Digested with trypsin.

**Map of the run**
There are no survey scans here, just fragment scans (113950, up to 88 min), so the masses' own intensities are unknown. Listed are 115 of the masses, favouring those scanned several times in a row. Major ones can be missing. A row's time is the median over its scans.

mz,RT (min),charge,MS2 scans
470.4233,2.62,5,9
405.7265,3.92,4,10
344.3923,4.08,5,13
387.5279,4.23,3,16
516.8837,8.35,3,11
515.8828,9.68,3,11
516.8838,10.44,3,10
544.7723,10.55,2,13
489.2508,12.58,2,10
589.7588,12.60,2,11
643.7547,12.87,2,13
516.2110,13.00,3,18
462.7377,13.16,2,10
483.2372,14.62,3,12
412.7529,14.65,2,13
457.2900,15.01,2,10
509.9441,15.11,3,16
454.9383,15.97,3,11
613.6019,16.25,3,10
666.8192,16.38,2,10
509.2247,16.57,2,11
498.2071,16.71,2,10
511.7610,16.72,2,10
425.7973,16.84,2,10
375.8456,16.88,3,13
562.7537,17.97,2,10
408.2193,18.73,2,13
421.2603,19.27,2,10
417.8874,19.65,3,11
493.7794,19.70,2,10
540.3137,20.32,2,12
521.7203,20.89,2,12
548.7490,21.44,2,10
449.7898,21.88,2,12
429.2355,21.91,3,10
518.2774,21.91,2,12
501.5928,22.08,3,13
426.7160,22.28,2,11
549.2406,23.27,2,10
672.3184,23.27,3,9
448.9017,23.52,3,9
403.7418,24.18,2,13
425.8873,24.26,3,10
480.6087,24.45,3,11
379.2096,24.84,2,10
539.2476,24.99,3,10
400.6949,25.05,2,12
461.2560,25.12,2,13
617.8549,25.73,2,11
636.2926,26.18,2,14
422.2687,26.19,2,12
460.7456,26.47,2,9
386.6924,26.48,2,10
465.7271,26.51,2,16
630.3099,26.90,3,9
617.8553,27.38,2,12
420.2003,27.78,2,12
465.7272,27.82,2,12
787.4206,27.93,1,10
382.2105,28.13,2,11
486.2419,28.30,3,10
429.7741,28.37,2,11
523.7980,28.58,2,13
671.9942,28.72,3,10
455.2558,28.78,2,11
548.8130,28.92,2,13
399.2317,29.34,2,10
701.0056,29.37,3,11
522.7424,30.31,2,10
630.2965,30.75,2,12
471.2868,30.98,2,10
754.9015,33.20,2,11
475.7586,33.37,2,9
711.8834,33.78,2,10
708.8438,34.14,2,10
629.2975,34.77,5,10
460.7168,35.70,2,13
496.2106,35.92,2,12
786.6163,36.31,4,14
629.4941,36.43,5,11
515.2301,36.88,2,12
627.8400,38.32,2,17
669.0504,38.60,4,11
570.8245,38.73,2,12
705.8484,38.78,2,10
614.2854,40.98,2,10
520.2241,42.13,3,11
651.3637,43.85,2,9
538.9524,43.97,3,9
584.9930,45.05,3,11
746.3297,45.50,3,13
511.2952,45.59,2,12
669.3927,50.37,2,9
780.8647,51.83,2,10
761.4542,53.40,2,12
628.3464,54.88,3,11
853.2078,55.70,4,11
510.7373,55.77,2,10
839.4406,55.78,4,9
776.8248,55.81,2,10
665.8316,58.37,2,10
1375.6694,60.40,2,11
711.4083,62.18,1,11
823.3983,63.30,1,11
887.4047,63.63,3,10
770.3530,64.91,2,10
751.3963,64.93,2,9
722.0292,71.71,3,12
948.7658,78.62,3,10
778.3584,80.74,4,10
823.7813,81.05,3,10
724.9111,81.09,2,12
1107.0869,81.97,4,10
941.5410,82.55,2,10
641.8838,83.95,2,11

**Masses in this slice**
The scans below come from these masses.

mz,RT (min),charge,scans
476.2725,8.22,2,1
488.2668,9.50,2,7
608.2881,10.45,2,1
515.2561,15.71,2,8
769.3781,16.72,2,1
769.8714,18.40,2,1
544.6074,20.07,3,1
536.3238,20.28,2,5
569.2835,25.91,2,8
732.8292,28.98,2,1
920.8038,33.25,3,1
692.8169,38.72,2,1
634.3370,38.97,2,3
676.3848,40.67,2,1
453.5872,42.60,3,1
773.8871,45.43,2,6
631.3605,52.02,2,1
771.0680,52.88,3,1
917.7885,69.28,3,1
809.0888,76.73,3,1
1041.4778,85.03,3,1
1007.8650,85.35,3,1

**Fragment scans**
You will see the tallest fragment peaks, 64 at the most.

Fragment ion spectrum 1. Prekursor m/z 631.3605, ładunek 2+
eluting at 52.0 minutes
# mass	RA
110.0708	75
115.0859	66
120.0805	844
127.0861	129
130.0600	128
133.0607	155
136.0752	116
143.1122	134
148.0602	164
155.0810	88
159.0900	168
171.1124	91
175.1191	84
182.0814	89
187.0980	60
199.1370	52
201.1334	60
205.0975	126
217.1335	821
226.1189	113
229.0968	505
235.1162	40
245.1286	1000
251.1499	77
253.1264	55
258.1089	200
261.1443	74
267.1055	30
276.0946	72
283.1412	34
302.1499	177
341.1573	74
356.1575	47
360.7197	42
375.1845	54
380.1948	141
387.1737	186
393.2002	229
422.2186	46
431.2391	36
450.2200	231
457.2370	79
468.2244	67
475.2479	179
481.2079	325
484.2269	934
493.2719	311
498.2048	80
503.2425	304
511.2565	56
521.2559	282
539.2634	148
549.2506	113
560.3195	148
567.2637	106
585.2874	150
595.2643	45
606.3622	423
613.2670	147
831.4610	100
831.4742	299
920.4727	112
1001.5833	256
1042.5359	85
Best match: LHEILPQLGIE 0.99
Explained peaks: imm(H) at 110.0708 | y1 at 148.0602 | b2 at 251.1499 | y2 at 261.1443 | b3 at 380.1948 | b4 at 493.2719 | b5 at 606.3622 | b7 at 831.4742 | b9 at 1001.5833

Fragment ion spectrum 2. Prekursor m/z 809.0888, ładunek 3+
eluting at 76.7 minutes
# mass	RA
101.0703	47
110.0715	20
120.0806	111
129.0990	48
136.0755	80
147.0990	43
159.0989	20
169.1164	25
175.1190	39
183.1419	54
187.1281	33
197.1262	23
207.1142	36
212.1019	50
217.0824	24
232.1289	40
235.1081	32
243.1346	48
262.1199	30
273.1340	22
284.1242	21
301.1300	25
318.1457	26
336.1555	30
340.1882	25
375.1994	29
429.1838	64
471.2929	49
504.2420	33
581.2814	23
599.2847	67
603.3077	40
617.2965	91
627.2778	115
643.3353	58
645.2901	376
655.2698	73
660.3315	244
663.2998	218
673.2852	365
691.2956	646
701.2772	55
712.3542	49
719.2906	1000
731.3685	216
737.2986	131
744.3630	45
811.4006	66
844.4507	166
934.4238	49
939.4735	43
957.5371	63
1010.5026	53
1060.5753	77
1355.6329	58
Best match: VSIEDPAVQAETDLLIAGVEAER 0.99
Explained peaks: imm(Q) at 101.0703 | y1 at 175.1190 | y3 at 375.1994 | y4 at 504.2420 | y5 at 603.3077 | y6 at 660.3315 | b7 at 712.3542 | y7 at 731.3685 | y8 at 844.4507 | b9 at 939.4735 | y9 at 957.5371 | b13 at 1355.6329

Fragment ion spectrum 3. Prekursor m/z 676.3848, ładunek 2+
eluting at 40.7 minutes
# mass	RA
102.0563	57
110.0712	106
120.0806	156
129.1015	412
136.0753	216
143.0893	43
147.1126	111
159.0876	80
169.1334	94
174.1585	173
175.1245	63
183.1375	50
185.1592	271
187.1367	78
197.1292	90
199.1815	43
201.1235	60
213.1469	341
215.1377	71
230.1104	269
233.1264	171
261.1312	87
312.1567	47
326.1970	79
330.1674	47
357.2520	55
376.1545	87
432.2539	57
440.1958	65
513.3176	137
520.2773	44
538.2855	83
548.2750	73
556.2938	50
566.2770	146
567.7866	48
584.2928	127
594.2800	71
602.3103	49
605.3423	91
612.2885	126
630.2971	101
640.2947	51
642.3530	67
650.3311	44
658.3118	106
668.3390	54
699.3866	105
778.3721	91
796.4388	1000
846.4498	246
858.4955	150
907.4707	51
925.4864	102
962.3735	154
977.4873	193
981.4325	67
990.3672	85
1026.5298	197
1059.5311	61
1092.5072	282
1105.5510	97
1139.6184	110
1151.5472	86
Best match: VLLTEPPMNPIK 0.99
Explained peaks: imm(E) at 102.0563 | y1-H2O at 129.1015 | y1 at 147.1126 | y3 at 357.2520 | int PPMN at 440.1958 | int PPMNPI at 650.3311 | y6 at 699.3866 | y7 at 796.4388 | y8-H2O at 907.4707 | y8 at 925.4864 | y9 at 1026.5298 | y10 at 1139.6184

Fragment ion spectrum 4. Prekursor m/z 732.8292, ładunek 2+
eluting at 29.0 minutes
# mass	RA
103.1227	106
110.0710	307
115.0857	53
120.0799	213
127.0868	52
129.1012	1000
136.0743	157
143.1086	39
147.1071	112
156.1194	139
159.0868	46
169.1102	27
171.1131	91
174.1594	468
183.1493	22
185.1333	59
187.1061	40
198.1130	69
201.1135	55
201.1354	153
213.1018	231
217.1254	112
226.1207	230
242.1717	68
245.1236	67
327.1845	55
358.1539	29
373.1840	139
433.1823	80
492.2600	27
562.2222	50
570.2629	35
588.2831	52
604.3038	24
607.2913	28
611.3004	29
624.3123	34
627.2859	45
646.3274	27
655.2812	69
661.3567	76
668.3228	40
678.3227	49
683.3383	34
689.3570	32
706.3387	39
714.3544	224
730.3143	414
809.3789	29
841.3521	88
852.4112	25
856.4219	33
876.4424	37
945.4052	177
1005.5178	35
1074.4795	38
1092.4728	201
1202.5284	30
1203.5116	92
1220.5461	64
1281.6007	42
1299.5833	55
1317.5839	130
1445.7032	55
Best match: FPQFSQPAEGYHG 0.99
Explained peaks: imm(H) at 110.0710 | imm(F) at 120.0799 | imm(Y) at 136.0743 | y2 at 213.1018 | b2 at 245.1236 | b3 at 373.1840 | y4 at 433.1823 | y5 at 562.2222 | b5 at 607.2913 | int PAEGYH at 655.2812 | y7 at 730.3143 | y8-NH3 at 841.3521 | y9 at 945.4052 | y10-H2O at 1074.4795 | y10 at 1092.4728 | y11-H2O at 1202.5284 | y11-NH3 at 1203.5116 | y11 at 1220.5461 | y12-H2O at 1299.5833 | y12 at 1317.5839

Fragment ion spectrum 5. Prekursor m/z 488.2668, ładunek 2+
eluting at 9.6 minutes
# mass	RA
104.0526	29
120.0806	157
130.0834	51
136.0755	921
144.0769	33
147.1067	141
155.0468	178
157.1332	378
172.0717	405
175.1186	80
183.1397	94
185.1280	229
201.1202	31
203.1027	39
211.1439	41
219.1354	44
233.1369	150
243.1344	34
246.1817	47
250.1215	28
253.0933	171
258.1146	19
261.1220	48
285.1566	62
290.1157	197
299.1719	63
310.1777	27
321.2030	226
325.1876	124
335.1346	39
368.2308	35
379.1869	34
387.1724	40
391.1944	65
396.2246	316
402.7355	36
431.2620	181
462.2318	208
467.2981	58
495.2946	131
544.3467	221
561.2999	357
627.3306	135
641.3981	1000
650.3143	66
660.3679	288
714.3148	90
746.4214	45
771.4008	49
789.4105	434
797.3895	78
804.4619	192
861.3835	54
Best match: GNYPINAVK 0.99
Explained peaks: imm(Y) at 136.0755 | a2 at 144.0769 | b2-NH3 at 155.0468 | b2 at 172.0717 | int PI at 211.1439 | y2 at 246.1817 | int YP at 261.1220 | int NAV at 285.1566 | int INA at 299.1719 | y6 2+ at 321.2030 | int PIN at 325.1876 | b3 at 335.1346 | int PINA at 396.2246 | y7 2+ at 402.7355 | y4 at 431.2620 | int PINAV at 495.2946 | y5 at 544.3467 | y6 at 641.3981 | y7 at 804.4619

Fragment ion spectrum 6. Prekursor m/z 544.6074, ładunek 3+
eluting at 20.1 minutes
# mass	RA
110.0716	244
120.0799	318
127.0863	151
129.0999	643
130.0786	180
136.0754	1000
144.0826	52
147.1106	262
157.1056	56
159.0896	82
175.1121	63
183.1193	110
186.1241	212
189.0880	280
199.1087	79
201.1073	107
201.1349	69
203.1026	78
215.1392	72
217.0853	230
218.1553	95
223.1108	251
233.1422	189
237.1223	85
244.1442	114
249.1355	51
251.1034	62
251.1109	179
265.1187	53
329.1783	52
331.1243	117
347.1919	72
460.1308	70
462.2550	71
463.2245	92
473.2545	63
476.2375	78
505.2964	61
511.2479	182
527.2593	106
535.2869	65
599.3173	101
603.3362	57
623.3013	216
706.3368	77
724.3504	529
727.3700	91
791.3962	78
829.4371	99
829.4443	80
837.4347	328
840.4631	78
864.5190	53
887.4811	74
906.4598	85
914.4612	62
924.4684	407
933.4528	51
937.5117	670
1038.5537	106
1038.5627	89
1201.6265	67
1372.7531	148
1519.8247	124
Best match: SENVYTPLQHISDK isolated at M+1 0.99
Explained peaks: imm(H) at 110.0716 | imm(Y) at 136.0754 | y1 at 147.1106 | a2 at 189.0880 | b2 at 217.0853 | b3 at 331.1243 | y4 at 462.2550 | y5 at 599.3173 | y6 at 727.3700 | y7 at 840.4631 | y8 at 937.5117 | y9 at 1038.5537 | y10 at 1201.6265

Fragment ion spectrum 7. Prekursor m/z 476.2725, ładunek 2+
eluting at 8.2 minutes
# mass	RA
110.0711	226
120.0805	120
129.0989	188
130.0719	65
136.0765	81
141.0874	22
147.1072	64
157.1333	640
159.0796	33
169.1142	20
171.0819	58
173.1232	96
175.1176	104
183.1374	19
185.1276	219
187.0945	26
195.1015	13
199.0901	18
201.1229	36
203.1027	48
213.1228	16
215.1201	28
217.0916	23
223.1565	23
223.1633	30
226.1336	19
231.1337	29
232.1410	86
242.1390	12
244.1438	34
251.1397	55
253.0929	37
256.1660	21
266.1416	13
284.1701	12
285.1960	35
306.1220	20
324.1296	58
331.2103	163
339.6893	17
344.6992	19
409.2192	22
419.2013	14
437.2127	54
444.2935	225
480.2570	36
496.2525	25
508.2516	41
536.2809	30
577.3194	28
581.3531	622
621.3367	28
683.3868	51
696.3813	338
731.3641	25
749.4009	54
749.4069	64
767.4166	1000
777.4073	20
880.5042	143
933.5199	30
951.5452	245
Best match: AIADHLVGR 0.99
Explained peaks: imm(H) at 110.0711 | a2 at 157.1333 | y1 at 175.1176 | b2 at 185.1276 | y2 at 232.1410 | int DH at 253.0929 | b3 at 256.1660 | int ADH at 324.1296 | y3 at 331.2103 | y6-H2O 2+ at 339.6893 | int IADH at 437.2127 | y4 at 444.2935 | a5 at 480.2570 | b5 at 508.2516 | y5 at 581.3531 | b6 at 621.3367 | y6 at 696.3813 | y7-H2O at 749.4069 | y7 at 767.4166 | y8 at 880.5042 | precursor at 951.5452

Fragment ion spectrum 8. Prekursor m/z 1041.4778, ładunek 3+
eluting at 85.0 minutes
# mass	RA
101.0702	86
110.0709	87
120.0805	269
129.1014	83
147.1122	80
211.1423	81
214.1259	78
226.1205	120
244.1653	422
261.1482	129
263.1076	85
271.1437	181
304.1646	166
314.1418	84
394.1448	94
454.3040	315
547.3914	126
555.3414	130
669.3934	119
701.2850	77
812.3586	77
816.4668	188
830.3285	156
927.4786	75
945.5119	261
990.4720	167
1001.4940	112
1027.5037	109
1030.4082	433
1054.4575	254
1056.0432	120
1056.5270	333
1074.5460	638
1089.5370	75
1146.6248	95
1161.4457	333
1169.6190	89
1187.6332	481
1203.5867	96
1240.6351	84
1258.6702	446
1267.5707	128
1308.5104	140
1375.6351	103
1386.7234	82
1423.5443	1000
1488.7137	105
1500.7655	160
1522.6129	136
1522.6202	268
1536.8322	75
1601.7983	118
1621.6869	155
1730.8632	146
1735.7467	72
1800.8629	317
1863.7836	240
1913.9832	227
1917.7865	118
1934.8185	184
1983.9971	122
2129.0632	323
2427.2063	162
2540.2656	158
Best match: SEFAEHEAEMFDVVNQAIEEFNTPLPK isolated at M+1 0.90
Explained peaks: imm(Q) at 101.0702 | imm(H) at 110.0709 | imm(F) at 120.0805 | y1-H2O at 129.1014 | y1 at 147.1122 | int PL at 211.1423 | y2 at 244.1653 | int MFD at 394.1448 | y4 at 454.3040 | y5 at 555.3414 | y6 at 669.3934 | b6 at 701.2850 | y7 at 816.4668 | b7 at 830.3285 | y8-H2O at 927.4786 | y8 at 945.5119 | b9 at 1030.4082 | y9-H2O at 1056.5270 | y9 at 1074.5460 | b10 at 1161.4457 | y10-H2O at 1169.6190 | y10 at 1187.6332 | y11 at 1258.6702 | b11 at 1308.5104 | y12 at 1386.7234 | b12 at 1423.5443 | y13 at 1500.7655 | b13 at 1522.6129 | b14 at 1621.6869 | b15 at 1735.7467 | b16 at 1863.7836 | b17-NH3 at 1917.7865 | b17 at 1934.8185

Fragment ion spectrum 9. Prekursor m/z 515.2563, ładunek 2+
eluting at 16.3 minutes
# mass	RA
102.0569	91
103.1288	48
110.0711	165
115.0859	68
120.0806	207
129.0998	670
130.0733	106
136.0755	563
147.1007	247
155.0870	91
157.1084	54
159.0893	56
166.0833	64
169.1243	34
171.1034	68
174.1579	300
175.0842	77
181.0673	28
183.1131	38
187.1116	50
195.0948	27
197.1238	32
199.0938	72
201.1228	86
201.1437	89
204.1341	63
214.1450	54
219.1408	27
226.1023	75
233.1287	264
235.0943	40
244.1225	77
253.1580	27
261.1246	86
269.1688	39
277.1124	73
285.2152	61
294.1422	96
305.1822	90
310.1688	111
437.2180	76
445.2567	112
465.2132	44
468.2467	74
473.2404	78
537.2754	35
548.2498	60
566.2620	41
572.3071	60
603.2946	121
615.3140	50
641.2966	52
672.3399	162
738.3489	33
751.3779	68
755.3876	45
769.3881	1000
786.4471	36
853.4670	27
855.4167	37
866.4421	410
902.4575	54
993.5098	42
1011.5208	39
Best match: YPPGFYTGK 0.99
Explained peaks: imm(F) at 120.0806 | imm(Y) at 136.0755 | y2 at 204.1341 | a2 at 233.1287 | b2 at 261.1246 | y3 at 305.1822 | int PGFY at 465.2132 | y4 at 468.2467 | int PGFYT at 566.2620 | y5 at 615.3140 | y6 at 672.3399 | y7-H2O at 751.3779 | y7 at 769.3881 | y8 at 866.4421

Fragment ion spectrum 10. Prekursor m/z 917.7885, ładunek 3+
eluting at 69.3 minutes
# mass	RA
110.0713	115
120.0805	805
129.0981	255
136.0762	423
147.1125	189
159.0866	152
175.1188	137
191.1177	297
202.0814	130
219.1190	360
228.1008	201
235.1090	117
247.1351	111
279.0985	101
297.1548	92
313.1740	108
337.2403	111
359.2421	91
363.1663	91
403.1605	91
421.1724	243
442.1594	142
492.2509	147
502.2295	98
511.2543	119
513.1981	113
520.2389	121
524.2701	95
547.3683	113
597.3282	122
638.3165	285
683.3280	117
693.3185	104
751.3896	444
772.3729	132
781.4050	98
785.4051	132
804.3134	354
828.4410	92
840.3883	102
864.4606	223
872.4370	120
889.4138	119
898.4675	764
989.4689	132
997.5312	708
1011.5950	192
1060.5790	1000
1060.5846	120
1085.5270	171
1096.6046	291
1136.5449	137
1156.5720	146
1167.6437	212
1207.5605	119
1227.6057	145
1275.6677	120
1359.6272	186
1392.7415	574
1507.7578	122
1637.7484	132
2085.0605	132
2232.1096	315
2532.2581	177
Best match: FASDVFSTNFKDPGAAVVFINDYVK 0.90
Explained peaks: imm(F) at 120.0805 | imm(Y) at 136.0762 | y1 at 147.1125 | a2 at 191.1177 | int FS at 235.1090 | int DY at 279.0985 | int PGAA at 297.1548 | int TNF at 363.1663 | b4-H2O at 403.1605 | b4 at 421.1724 | b5-H2O at 502.2295 | b5 at 520.2389 | y4 at 524.2701 | y5 at 638.3165 | y6 at 751.3896 | y7 at 898.4675 | y8 at 997.5312 | y9 at 1096.6046 | y10 at 1167.6437 | b12 at 1359.6272 | y13 at 1392.7415 | y14 at 1507.7578 | b16-H2O at 1637.7484 | y19 at 2085.0605 | y20 at 2232.1096

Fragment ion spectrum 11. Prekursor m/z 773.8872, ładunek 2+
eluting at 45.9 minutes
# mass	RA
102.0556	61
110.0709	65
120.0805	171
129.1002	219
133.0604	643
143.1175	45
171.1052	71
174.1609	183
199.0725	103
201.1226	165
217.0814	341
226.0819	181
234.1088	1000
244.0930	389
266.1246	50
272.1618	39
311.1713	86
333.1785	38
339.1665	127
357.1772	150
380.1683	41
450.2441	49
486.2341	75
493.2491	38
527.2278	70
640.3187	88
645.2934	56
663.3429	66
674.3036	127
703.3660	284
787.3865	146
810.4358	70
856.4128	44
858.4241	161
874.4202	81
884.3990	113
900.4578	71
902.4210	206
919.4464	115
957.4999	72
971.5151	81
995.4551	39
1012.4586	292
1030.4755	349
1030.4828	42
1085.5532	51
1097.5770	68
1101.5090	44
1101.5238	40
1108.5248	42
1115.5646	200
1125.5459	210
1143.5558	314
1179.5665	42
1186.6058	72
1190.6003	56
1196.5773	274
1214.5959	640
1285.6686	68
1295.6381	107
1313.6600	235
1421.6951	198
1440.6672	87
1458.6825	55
Best match: ENLFFNHQLAVTN 0.99
Explained peaks: a1 at 102.0556 | imm(H) at 110.0709 | imm(F) at 120.0805 | y1 at 133.0604 | int VT at 201.1226 | y2-NH3 at 217.0814 | b2-H2O at 226.0819 | y2 at 234.1088 | b2 at 244.0930 | int HQ at 266.1246 | int AVT at 272.1618 | y3 at 333.1785 | b3-H2O at 339.1665 | b3 at 357.1772 | int NHQ at 380.1683 | int HQLA at 450.2441 | b4-H2O at 486.2341 | int NHQL at 493.2491 | a7 at 874.4202 | b7-H2O at 884.3990 | b7 at 902.4210 | b8-H2O at 1012.4586 | b8 at 1030.4755 | a9 at 1115.5646 | b9-H2O at 1125.5459 | b9 at 1143.5558 | a10 at 1186.6058 | y10 at 1190.6003 | b10-H2O at 1196.5773 | b10 at 1214.5959 | y11-H2O at 1285.6686 | b11-H2O at 1295.6381 | b11 at 1313.6600

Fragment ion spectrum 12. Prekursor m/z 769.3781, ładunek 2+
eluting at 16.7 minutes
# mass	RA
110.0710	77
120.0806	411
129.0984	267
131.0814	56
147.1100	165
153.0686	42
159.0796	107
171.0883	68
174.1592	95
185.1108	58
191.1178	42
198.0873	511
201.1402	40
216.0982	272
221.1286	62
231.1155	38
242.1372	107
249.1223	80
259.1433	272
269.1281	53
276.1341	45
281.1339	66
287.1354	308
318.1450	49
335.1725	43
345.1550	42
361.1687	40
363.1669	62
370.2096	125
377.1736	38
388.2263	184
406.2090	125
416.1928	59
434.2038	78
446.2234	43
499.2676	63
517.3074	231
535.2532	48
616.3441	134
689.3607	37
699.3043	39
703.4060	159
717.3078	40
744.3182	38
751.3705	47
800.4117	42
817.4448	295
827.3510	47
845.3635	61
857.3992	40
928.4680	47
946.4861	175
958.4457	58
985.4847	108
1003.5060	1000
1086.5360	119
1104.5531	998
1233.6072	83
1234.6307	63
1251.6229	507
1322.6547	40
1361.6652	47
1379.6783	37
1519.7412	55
Best match: ASGAFTGENSVEQIK 0.99
Explained peaks: imm(F) at 120.0806 | a2 at 131.0814 | y1 at 147.1100 | b3-H2O at 198.0873 | b3 at 216.0982 | int FT-CO at 221.1286 | int FT-H2O at 231.1155 | int FT at 249.1223 | b4-H2O at 269.1281 | int GAF at 276.1341 | b4 at 287.1354 | int SGAF at 363.1669 | a5 at 406.2090 | b5-H2O at 416.1928 | b5 at 434.2038 | b6 at 535.2532 | y6 at 703.4060 | y7-NH3 at 800.4117 | y7 at 817.4448 | y8-H2O at 928.4680 | y8 at 946.4861 | y9-H2O at 985.4847 | y9 at 1003.5060 | y10-H2O at 1086.5360 | y10 at 1104.5531 | y11-H2O at 1233.6072 | y11 at 1251.6229 | y12 at 1322.6547 | y13-H2O at 1361.6652 | y13 at 1379.6783

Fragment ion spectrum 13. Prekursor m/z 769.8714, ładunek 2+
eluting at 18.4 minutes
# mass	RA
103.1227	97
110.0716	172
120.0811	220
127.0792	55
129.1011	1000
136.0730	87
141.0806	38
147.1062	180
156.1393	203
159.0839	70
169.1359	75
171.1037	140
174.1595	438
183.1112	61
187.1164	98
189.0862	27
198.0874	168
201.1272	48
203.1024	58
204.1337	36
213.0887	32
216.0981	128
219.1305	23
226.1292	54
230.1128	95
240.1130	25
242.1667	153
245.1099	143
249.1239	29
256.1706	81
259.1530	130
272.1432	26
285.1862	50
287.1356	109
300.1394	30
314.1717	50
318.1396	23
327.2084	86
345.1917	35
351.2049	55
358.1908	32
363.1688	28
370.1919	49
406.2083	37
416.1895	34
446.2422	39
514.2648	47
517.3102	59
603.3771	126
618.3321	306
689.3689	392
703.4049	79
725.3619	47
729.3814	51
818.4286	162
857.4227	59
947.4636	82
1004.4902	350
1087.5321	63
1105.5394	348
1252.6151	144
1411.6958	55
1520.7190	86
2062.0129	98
Relative to scan 12, this peptide measures about 0.99 Da heavier. Recurring here: that scan's b3, b4 and y6. Moved by the same mass: that scan's y7 to 818.4286, y8 to 947.4636, y9 to 1004.4902, y10 to 1105.5394, y11 to 1252.6151.
Best match: ASGAFTGEN[Deamidated]SVEQIK 0.98
Explained peaks: imm(F) at 120.0811 | y1-H2O at 129.1011 | b3-H2O at 198.0874 | b3 at 216.0981 | b4 at 287.1356 | int SGAF at 363.1688 | b5-H2O at 416.1895 | y6 at 703.4049 | y7 at 818.4286 | y8 at 947.4636 | y9 at 1004.4902 | y10-H2O at 1087.5321 | y10 at 1105.5394 | y11 at 1252.6151

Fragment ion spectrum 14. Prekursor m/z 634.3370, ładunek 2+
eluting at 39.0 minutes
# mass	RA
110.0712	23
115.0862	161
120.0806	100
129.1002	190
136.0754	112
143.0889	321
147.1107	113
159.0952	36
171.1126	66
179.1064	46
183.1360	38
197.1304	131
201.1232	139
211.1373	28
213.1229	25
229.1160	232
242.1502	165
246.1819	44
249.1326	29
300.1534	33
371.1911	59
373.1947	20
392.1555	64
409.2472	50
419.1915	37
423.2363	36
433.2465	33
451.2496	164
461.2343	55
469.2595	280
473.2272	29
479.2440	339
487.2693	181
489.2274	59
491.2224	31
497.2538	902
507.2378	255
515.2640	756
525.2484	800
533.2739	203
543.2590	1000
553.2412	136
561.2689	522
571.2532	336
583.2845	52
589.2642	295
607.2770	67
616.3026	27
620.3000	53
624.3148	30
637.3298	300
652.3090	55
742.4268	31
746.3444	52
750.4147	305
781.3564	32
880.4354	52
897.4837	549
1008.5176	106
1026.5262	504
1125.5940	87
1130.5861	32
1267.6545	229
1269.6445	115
Best match: AAVEFINNYVK 0.99
Explained peaks: a2 at 115.0862 | imm(F) at 120.0806 | imm(Y) at 136.0754 | y1 at 147.1107 | b3 at 242.1502 | y2 at 246.1819 | int AVE at 300.1534 | b4 at 371.1911 | int NNY at 392.1555 | y3 at 409.2472 | int NNYV at 491.2224 | y5-NH3 at 620.3000 | y5 at 637.3298 | y6 at 750.4147 | y7 at 897.4837 | y8-H2O at 1008.5176 | y8 at 1026.5262 | y9 at 1125.5940

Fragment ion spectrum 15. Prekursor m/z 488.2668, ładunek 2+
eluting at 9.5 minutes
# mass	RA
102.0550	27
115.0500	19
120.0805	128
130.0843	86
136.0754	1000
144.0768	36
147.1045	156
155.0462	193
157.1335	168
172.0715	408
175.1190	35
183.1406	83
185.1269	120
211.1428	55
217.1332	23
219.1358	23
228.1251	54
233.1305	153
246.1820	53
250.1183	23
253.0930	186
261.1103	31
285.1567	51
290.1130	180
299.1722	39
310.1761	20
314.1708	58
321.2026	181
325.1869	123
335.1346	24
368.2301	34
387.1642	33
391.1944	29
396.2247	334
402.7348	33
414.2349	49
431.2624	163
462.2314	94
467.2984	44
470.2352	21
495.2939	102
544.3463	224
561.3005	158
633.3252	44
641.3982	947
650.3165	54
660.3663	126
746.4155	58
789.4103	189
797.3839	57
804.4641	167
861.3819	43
The same precursor as scan 5 and at about the same time. Shared peaks include that scan's b3, y2, y4, y5, y6, y6 2+, y7 and y7 2+.
Best match: GNYPINAVK 0.99
Explained peaks: y1-NH3 at 130.0843 | imm(Y) at 136.0754 | a2 at 144.0768 | b2-NH3 at 155.0462 | b2 at 172.0715 | int PI at 211.1428 | y2 at 246.1820 | int NAV at 285.1567 | int INA at 299.1722 | y6 2+ at 321.2026 | int PIN at 325.1869 | b3 at 335.1346 | int PINA at 396.2247 | y7 2+ at 402.7348 | y4-NH3 at 414.2349 | y4 at 431.2624 | int PINAV at 495.2939 | y5 at 544.3463 | y6 at 641.3982 | y7 at 804.4641

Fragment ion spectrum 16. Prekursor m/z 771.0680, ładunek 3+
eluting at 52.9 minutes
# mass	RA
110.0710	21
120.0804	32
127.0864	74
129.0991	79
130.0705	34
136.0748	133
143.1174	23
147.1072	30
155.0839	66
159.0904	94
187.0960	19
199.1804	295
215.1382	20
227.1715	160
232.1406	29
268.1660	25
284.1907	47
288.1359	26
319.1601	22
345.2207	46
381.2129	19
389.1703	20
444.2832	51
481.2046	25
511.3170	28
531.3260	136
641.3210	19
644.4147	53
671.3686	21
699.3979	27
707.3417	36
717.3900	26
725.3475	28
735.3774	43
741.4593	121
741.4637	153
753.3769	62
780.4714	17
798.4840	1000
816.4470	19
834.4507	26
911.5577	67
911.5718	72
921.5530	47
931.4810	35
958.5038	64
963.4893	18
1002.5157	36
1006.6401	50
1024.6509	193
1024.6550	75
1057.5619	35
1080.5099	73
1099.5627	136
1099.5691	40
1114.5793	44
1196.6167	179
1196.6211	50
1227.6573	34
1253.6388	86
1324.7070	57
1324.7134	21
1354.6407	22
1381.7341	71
Best match: KVADSGITWVGPPADVIDAVGDK isolated at M+1 0.90
Explained peaks: imm(W) at 159.0904 | y3 at 319.1601 | b7 at 671.3686 | y7 at 717.3900 | y8 at 816.4470 | y9 at 931.4810 | b9 at 958.5038 | y10 at 1002.5157 | b10 at 1057.5619 | y11 at 1099.5627 | b11 at 1114.5793 | y12 at 1196.6167 | y13 at 1253.6388

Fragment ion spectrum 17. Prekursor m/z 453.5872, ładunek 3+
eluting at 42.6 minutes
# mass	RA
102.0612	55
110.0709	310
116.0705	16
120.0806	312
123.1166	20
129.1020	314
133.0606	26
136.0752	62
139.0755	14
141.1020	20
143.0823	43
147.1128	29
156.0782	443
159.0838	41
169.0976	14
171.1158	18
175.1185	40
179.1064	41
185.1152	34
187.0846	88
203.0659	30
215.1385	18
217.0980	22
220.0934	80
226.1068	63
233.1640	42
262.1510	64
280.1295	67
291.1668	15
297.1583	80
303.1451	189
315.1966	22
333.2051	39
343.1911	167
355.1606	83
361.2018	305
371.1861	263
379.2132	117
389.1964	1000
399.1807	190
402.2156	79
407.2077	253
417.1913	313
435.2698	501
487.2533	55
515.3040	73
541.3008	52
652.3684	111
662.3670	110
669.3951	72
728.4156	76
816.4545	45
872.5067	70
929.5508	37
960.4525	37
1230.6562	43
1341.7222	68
Best match: KDDKPLFLVFH 0.99
Explained peaks: imm(H) at 110.0709 | imm(F) at 120.0806 | y1 at 156.0782 | y2 at 303.1451 | y3 at 402.2156 | b4 at 487.2533 | y4 at 515.3040 | y5 at 662.3670 | y7 at 872.5067 | y10 at 1230.6562

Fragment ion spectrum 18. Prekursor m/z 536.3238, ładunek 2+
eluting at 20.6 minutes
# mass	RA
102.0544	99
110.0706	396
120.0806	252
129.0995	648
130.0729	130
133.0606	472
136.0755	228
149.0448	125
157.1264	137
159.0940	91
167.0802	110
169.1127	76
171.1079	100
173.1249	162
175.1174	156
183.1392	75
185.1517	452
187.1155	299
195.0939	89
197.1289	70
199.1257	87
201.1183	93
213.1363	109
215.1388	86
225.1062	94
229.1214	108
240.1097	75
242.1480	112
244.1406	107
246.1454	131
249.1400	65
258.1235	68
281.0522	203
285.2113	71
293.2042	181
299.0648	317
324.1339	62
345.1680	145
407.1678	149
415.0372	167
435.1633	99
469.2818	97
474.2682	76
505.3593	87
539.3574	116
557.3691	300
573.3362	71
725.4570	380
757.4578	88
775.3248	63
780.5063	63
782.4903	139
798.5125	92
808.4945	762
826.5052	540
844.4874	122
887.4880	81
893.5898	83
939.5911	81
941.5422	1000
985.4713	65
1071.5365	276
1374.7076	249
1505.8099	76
Best match: TLLVEAKALGG 0.35; or something else 0.65
Explained peaks: imm(E) at 102.0544 | y2 at 133.0606 | b2-H2O at 197.1289 | b2 at 215.1388 | y3 at 246.1454 | a8 at 798.5125 | b8-H2O at 808.4945 | b8 at 826.5052 | b9 at 939.5911

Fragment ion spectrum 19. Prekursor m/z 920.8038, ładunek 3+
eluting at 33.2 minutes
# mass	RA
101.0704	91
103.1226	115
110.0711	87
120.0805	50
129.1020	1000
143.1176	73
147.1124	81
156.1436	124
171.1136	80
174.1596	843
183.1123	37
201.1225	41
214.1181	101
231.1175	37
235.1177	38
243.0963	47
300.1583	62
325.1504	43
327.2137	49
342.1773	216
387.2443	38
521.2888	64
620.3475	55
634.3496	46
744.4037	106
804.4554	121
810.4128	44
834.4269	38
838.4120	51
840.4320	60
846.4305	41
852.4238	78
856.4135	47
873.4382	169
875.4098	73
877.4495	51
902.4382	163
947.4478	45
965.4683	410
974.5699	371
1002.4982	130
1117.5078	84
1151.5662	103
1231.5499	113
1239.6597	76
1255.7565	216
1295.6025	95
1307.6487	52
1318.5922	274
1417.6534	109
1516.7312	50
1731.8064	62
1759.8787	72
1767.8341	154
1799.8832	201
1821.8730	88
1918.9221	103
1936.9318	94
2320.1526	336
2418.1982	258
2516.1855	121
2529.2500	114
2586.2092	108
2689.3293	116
Best match: VNQVGNIVHPSVVVSNDEENNELVR 0.99
Explained peaks: imm(Q) at 101.0704 | imm(H) at 110.0711 | b2 at 214.1181 | b3-NH3 at 325.1504 | b3 at 342.1773 | y6 at 744.4037 | y7-NH3 at 856.4135 | y7 at 873.4382 | y8 at 1002.4982 | y9 at 1117.5078 | y21-H2O 2+ at 1151.5662 | y10 at 1231.5499 | y11 at 1318.5922 | y12 at 1417.6534 | y13 at 1516.7312 | y16 at 1799.8832 | y17-H2O at 1918.9221 | y17 at 1936.9318 | y21 at 2320.1526 | y23-H2O at 2529.2500

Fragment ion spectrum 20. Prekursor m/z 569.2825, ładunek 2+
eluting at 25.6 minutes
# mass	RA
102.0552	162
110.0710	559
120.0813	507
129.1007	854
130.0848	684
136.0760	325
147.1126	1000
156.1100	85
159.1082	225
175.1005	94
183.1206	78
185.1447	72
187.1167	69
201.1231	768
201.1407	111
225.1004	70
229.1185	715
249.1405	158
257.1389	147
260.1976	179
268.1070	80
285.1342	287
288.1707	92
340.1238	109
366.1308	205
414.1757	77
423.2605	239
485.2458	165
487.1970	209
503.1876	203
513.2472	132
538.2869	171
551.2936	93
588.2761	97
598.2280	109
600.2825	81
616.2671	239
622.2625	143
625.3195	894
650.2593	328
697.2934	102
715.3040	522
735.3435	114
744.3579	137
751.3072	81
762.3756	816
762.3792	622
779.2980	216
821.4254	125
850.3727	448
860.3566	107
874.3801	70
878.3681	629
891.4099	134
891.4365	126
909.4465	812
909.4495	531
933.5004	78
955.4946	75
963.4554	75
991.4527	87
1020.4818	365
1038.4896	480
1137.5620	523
Best match: VEFHSDYIK 0.99
Explained peaks: imm(E) at 102.0552 | imm(H) at 110.0710 | imm(F) at 120.0813 | y1-H2O at 129.1007 | y1-NH3 at 130.0848 | imm(Y) at 136.0760 | y1 at 147.1126 | a2 at 201.1231 | int HS at 225.1004 | b2 at 229.1185 | int FH-CO at 257.1389 | y2 at 260.1976 | int FH at 285.1342 | int HSD at 340.1238 | int SDY at 366.1308 | int EFH at 414.1757 | y3 at 423.2605 | int FHSD at 487.1970 | int HSDY at 503.1876 | b4 at 513.2472 | y4 at 538.2869 | b5 at 600.2825 | y5 at 625.3195 | b6-H2O at 697.2934 | b6 at 715.3040 | y6 at 762.3792 | a7 at 850.3727 | b7-H2O at 860.3566 | b7 at 878.3681 | y7-H2O at 891.4365 | y7 at 909.4465 | a8 at 963.4554 | b8 at 991.4527 | y8-H2O at 1020.4818 | y8 at 1038.4896 | precursor at 1137.5620

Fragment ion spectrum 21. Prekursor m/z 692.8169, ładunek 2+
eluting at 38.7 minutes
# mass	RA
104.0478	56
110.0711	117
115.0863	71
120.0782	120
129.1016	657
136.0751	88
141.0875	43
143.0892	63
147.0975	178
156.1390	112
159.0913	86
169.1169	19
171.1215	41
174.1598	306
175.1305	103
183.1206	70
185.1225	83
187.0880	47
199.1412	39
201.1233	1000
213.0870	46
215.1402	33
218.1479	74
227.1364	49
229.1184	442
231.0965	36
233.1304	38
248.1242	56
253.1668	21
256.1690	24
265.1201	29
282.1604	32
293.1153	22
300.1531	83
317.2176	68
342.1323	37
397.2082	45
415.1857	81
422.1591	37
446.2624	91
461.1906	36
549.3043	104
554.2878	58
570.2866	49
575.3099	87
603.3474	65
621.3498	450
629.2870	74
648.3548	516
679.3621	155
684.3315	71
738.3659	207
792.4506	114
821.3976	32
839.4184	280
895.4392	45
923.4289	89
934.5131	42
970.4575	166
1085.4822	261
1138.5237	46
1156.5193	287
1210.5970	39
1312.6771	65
Best match: DLADMTYEEVAK 0.99
Explained peaks: y1-H2O at 129.1016 | imm(Y) at 136.0751 | a2 at 201.1233 | y2 at 218.1479 | b2 at 229.1184 | int TY at 265.1201 | int YE at 293.1153 | b3 at 300.1531 | y3 at 317.2176 | b4 at 415.1857 | int YEE at 422.1591 | y4 at 446.2624 | y5 at 575.3099 | y6 at 738.3659 | y7-H2O at 821.3976 | y7 at 839.4184 | y8 at 970.4575 | y9 at 1085.4822 | y10-H2O at 1138.5237 | y10 at 1156.5193

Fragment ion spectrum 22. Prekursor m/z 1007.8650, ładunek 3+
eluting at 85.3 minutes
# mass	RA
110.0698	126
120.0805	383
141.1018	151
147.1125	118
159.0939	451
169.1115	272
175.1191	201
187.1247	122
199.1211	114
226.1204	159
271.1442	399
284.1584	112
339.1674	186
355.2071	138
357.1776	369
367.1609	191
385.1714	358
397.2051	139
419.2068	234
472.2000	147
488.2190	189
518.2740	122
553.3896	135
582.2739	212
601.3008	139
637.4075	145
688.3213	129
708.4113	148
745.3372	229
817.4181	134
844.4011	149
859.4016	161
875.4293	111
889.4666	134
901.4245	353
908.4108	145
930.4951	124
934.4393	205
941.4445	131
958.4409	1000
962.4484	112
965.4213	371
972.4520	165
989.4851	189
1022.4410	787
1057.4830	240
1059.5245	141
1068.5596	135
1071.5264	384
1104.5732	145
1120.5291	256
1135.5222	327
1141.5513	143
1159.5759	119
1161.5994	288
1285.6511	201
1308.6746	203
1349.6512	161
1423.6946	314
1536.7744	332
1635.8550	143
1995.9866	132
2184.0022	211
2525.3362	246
Best match: APVEVSNVFDTILVLDFGSQYSHLITR isolated at M+1 0.90
Explained peaks: imm(H) at 110.0698 | imm(F) at 120.0805 | a2 at 141.1018 | y1 at 175.1191 | y6-NH3 2+ at 355.2071 | b4 at 397.2051 | y6-H2O at 708.4113 | y9 at 1104.5732 | b11-H2O at 1141.5513 | b11 at 1159.5759 | y10 at 1161.5994 | y11 at 1308.6746 | y12 at 1423.6946 | y13 at 1536.7744 | y14 at 1635.8550 | y22 at 2525.3362

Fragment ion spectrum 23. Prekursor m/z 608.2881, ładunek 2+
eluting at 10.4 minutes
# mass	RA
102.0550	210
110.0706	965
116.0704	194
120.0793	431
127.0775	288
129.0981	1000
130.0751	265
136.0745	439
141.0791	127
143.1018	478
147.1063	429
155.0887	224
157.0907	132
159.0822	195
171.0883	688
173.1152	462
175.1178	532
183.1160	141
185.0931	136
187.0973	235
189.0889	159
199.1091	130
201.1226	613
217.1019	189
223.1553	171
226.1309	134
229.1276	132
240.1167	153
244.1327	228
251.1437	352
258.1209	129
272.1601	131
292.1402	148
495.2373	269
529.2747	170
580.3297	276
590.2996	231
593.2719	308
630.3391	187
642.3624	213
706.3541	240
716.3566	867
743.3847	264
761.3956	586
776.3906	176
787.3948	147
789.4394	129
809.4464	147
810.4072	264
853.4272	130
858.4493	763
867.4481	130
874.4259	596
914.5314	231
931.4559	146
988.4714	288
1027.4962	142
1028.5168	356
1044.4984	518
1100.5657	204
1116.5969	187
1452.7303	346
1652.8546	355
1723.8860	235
Best match: TSSSFIAAM[Oxidation]ER 0.90
Explained peaks: imm(E) at 102.0550 | imm(F) at 120.0793 | y1 at 175.1178 | b2 at 189.0889 | y5-CH4SO at 529.2747 | y5 at 593.2719 | y6-CH4SO at 642.3624 | y6 at 706.3541 | y7 at 853.4272 | y9 at 1027.4962

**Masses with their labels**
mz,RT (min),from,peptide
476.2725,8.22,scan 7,AIADHLVGR
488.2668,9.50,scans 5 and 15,GNYPINAVK
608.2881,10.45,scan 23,TSSSFIAAM[Oxidation]ER
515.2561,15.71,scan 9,YPPGFYTGK
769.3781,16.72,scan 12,ASGAFTGENSVEQIK
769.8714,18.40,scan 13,ASGAFTGEN[Deamidated]SVEQIK
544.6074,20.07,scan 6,SENVYTPLQHISDK isolated at M+1
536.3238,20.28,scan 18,TLLVEAKALGG (only a guess)
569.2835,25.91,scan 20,VEFHSDYIK
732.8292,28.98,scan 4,FPQFSQPAEGYHG
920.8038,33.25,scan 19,VNQVGNIVHPSVVVSNDEENNELVR
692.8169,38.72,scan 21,DLADMTYEEVAK
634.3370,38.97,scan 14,AAVEFINNYVK
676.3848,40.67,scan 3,VLLTEPPMNPIK
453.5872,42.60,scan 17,KDDKPLFLVFH
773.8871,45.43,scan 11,ENLFFNHQLAVTN
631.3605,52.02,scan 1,LHEILPQLGIE
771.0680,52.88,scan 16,KVADSGITWVGPPADVIDAVGDK isolated at M+1
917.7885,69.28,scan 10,FASDVFSTNFKDPGAAVVFINDYVK
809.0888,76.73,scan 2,VSIEDPAVQAETDLLIAGVEAER
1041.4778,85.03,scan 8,SEFAEHEAEMFDVVNQAIEEFNTPLPK isolated at M+1
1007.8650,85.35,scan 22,APVEVSNVFDTILVLDFGSQYSHLITR isolated at M+1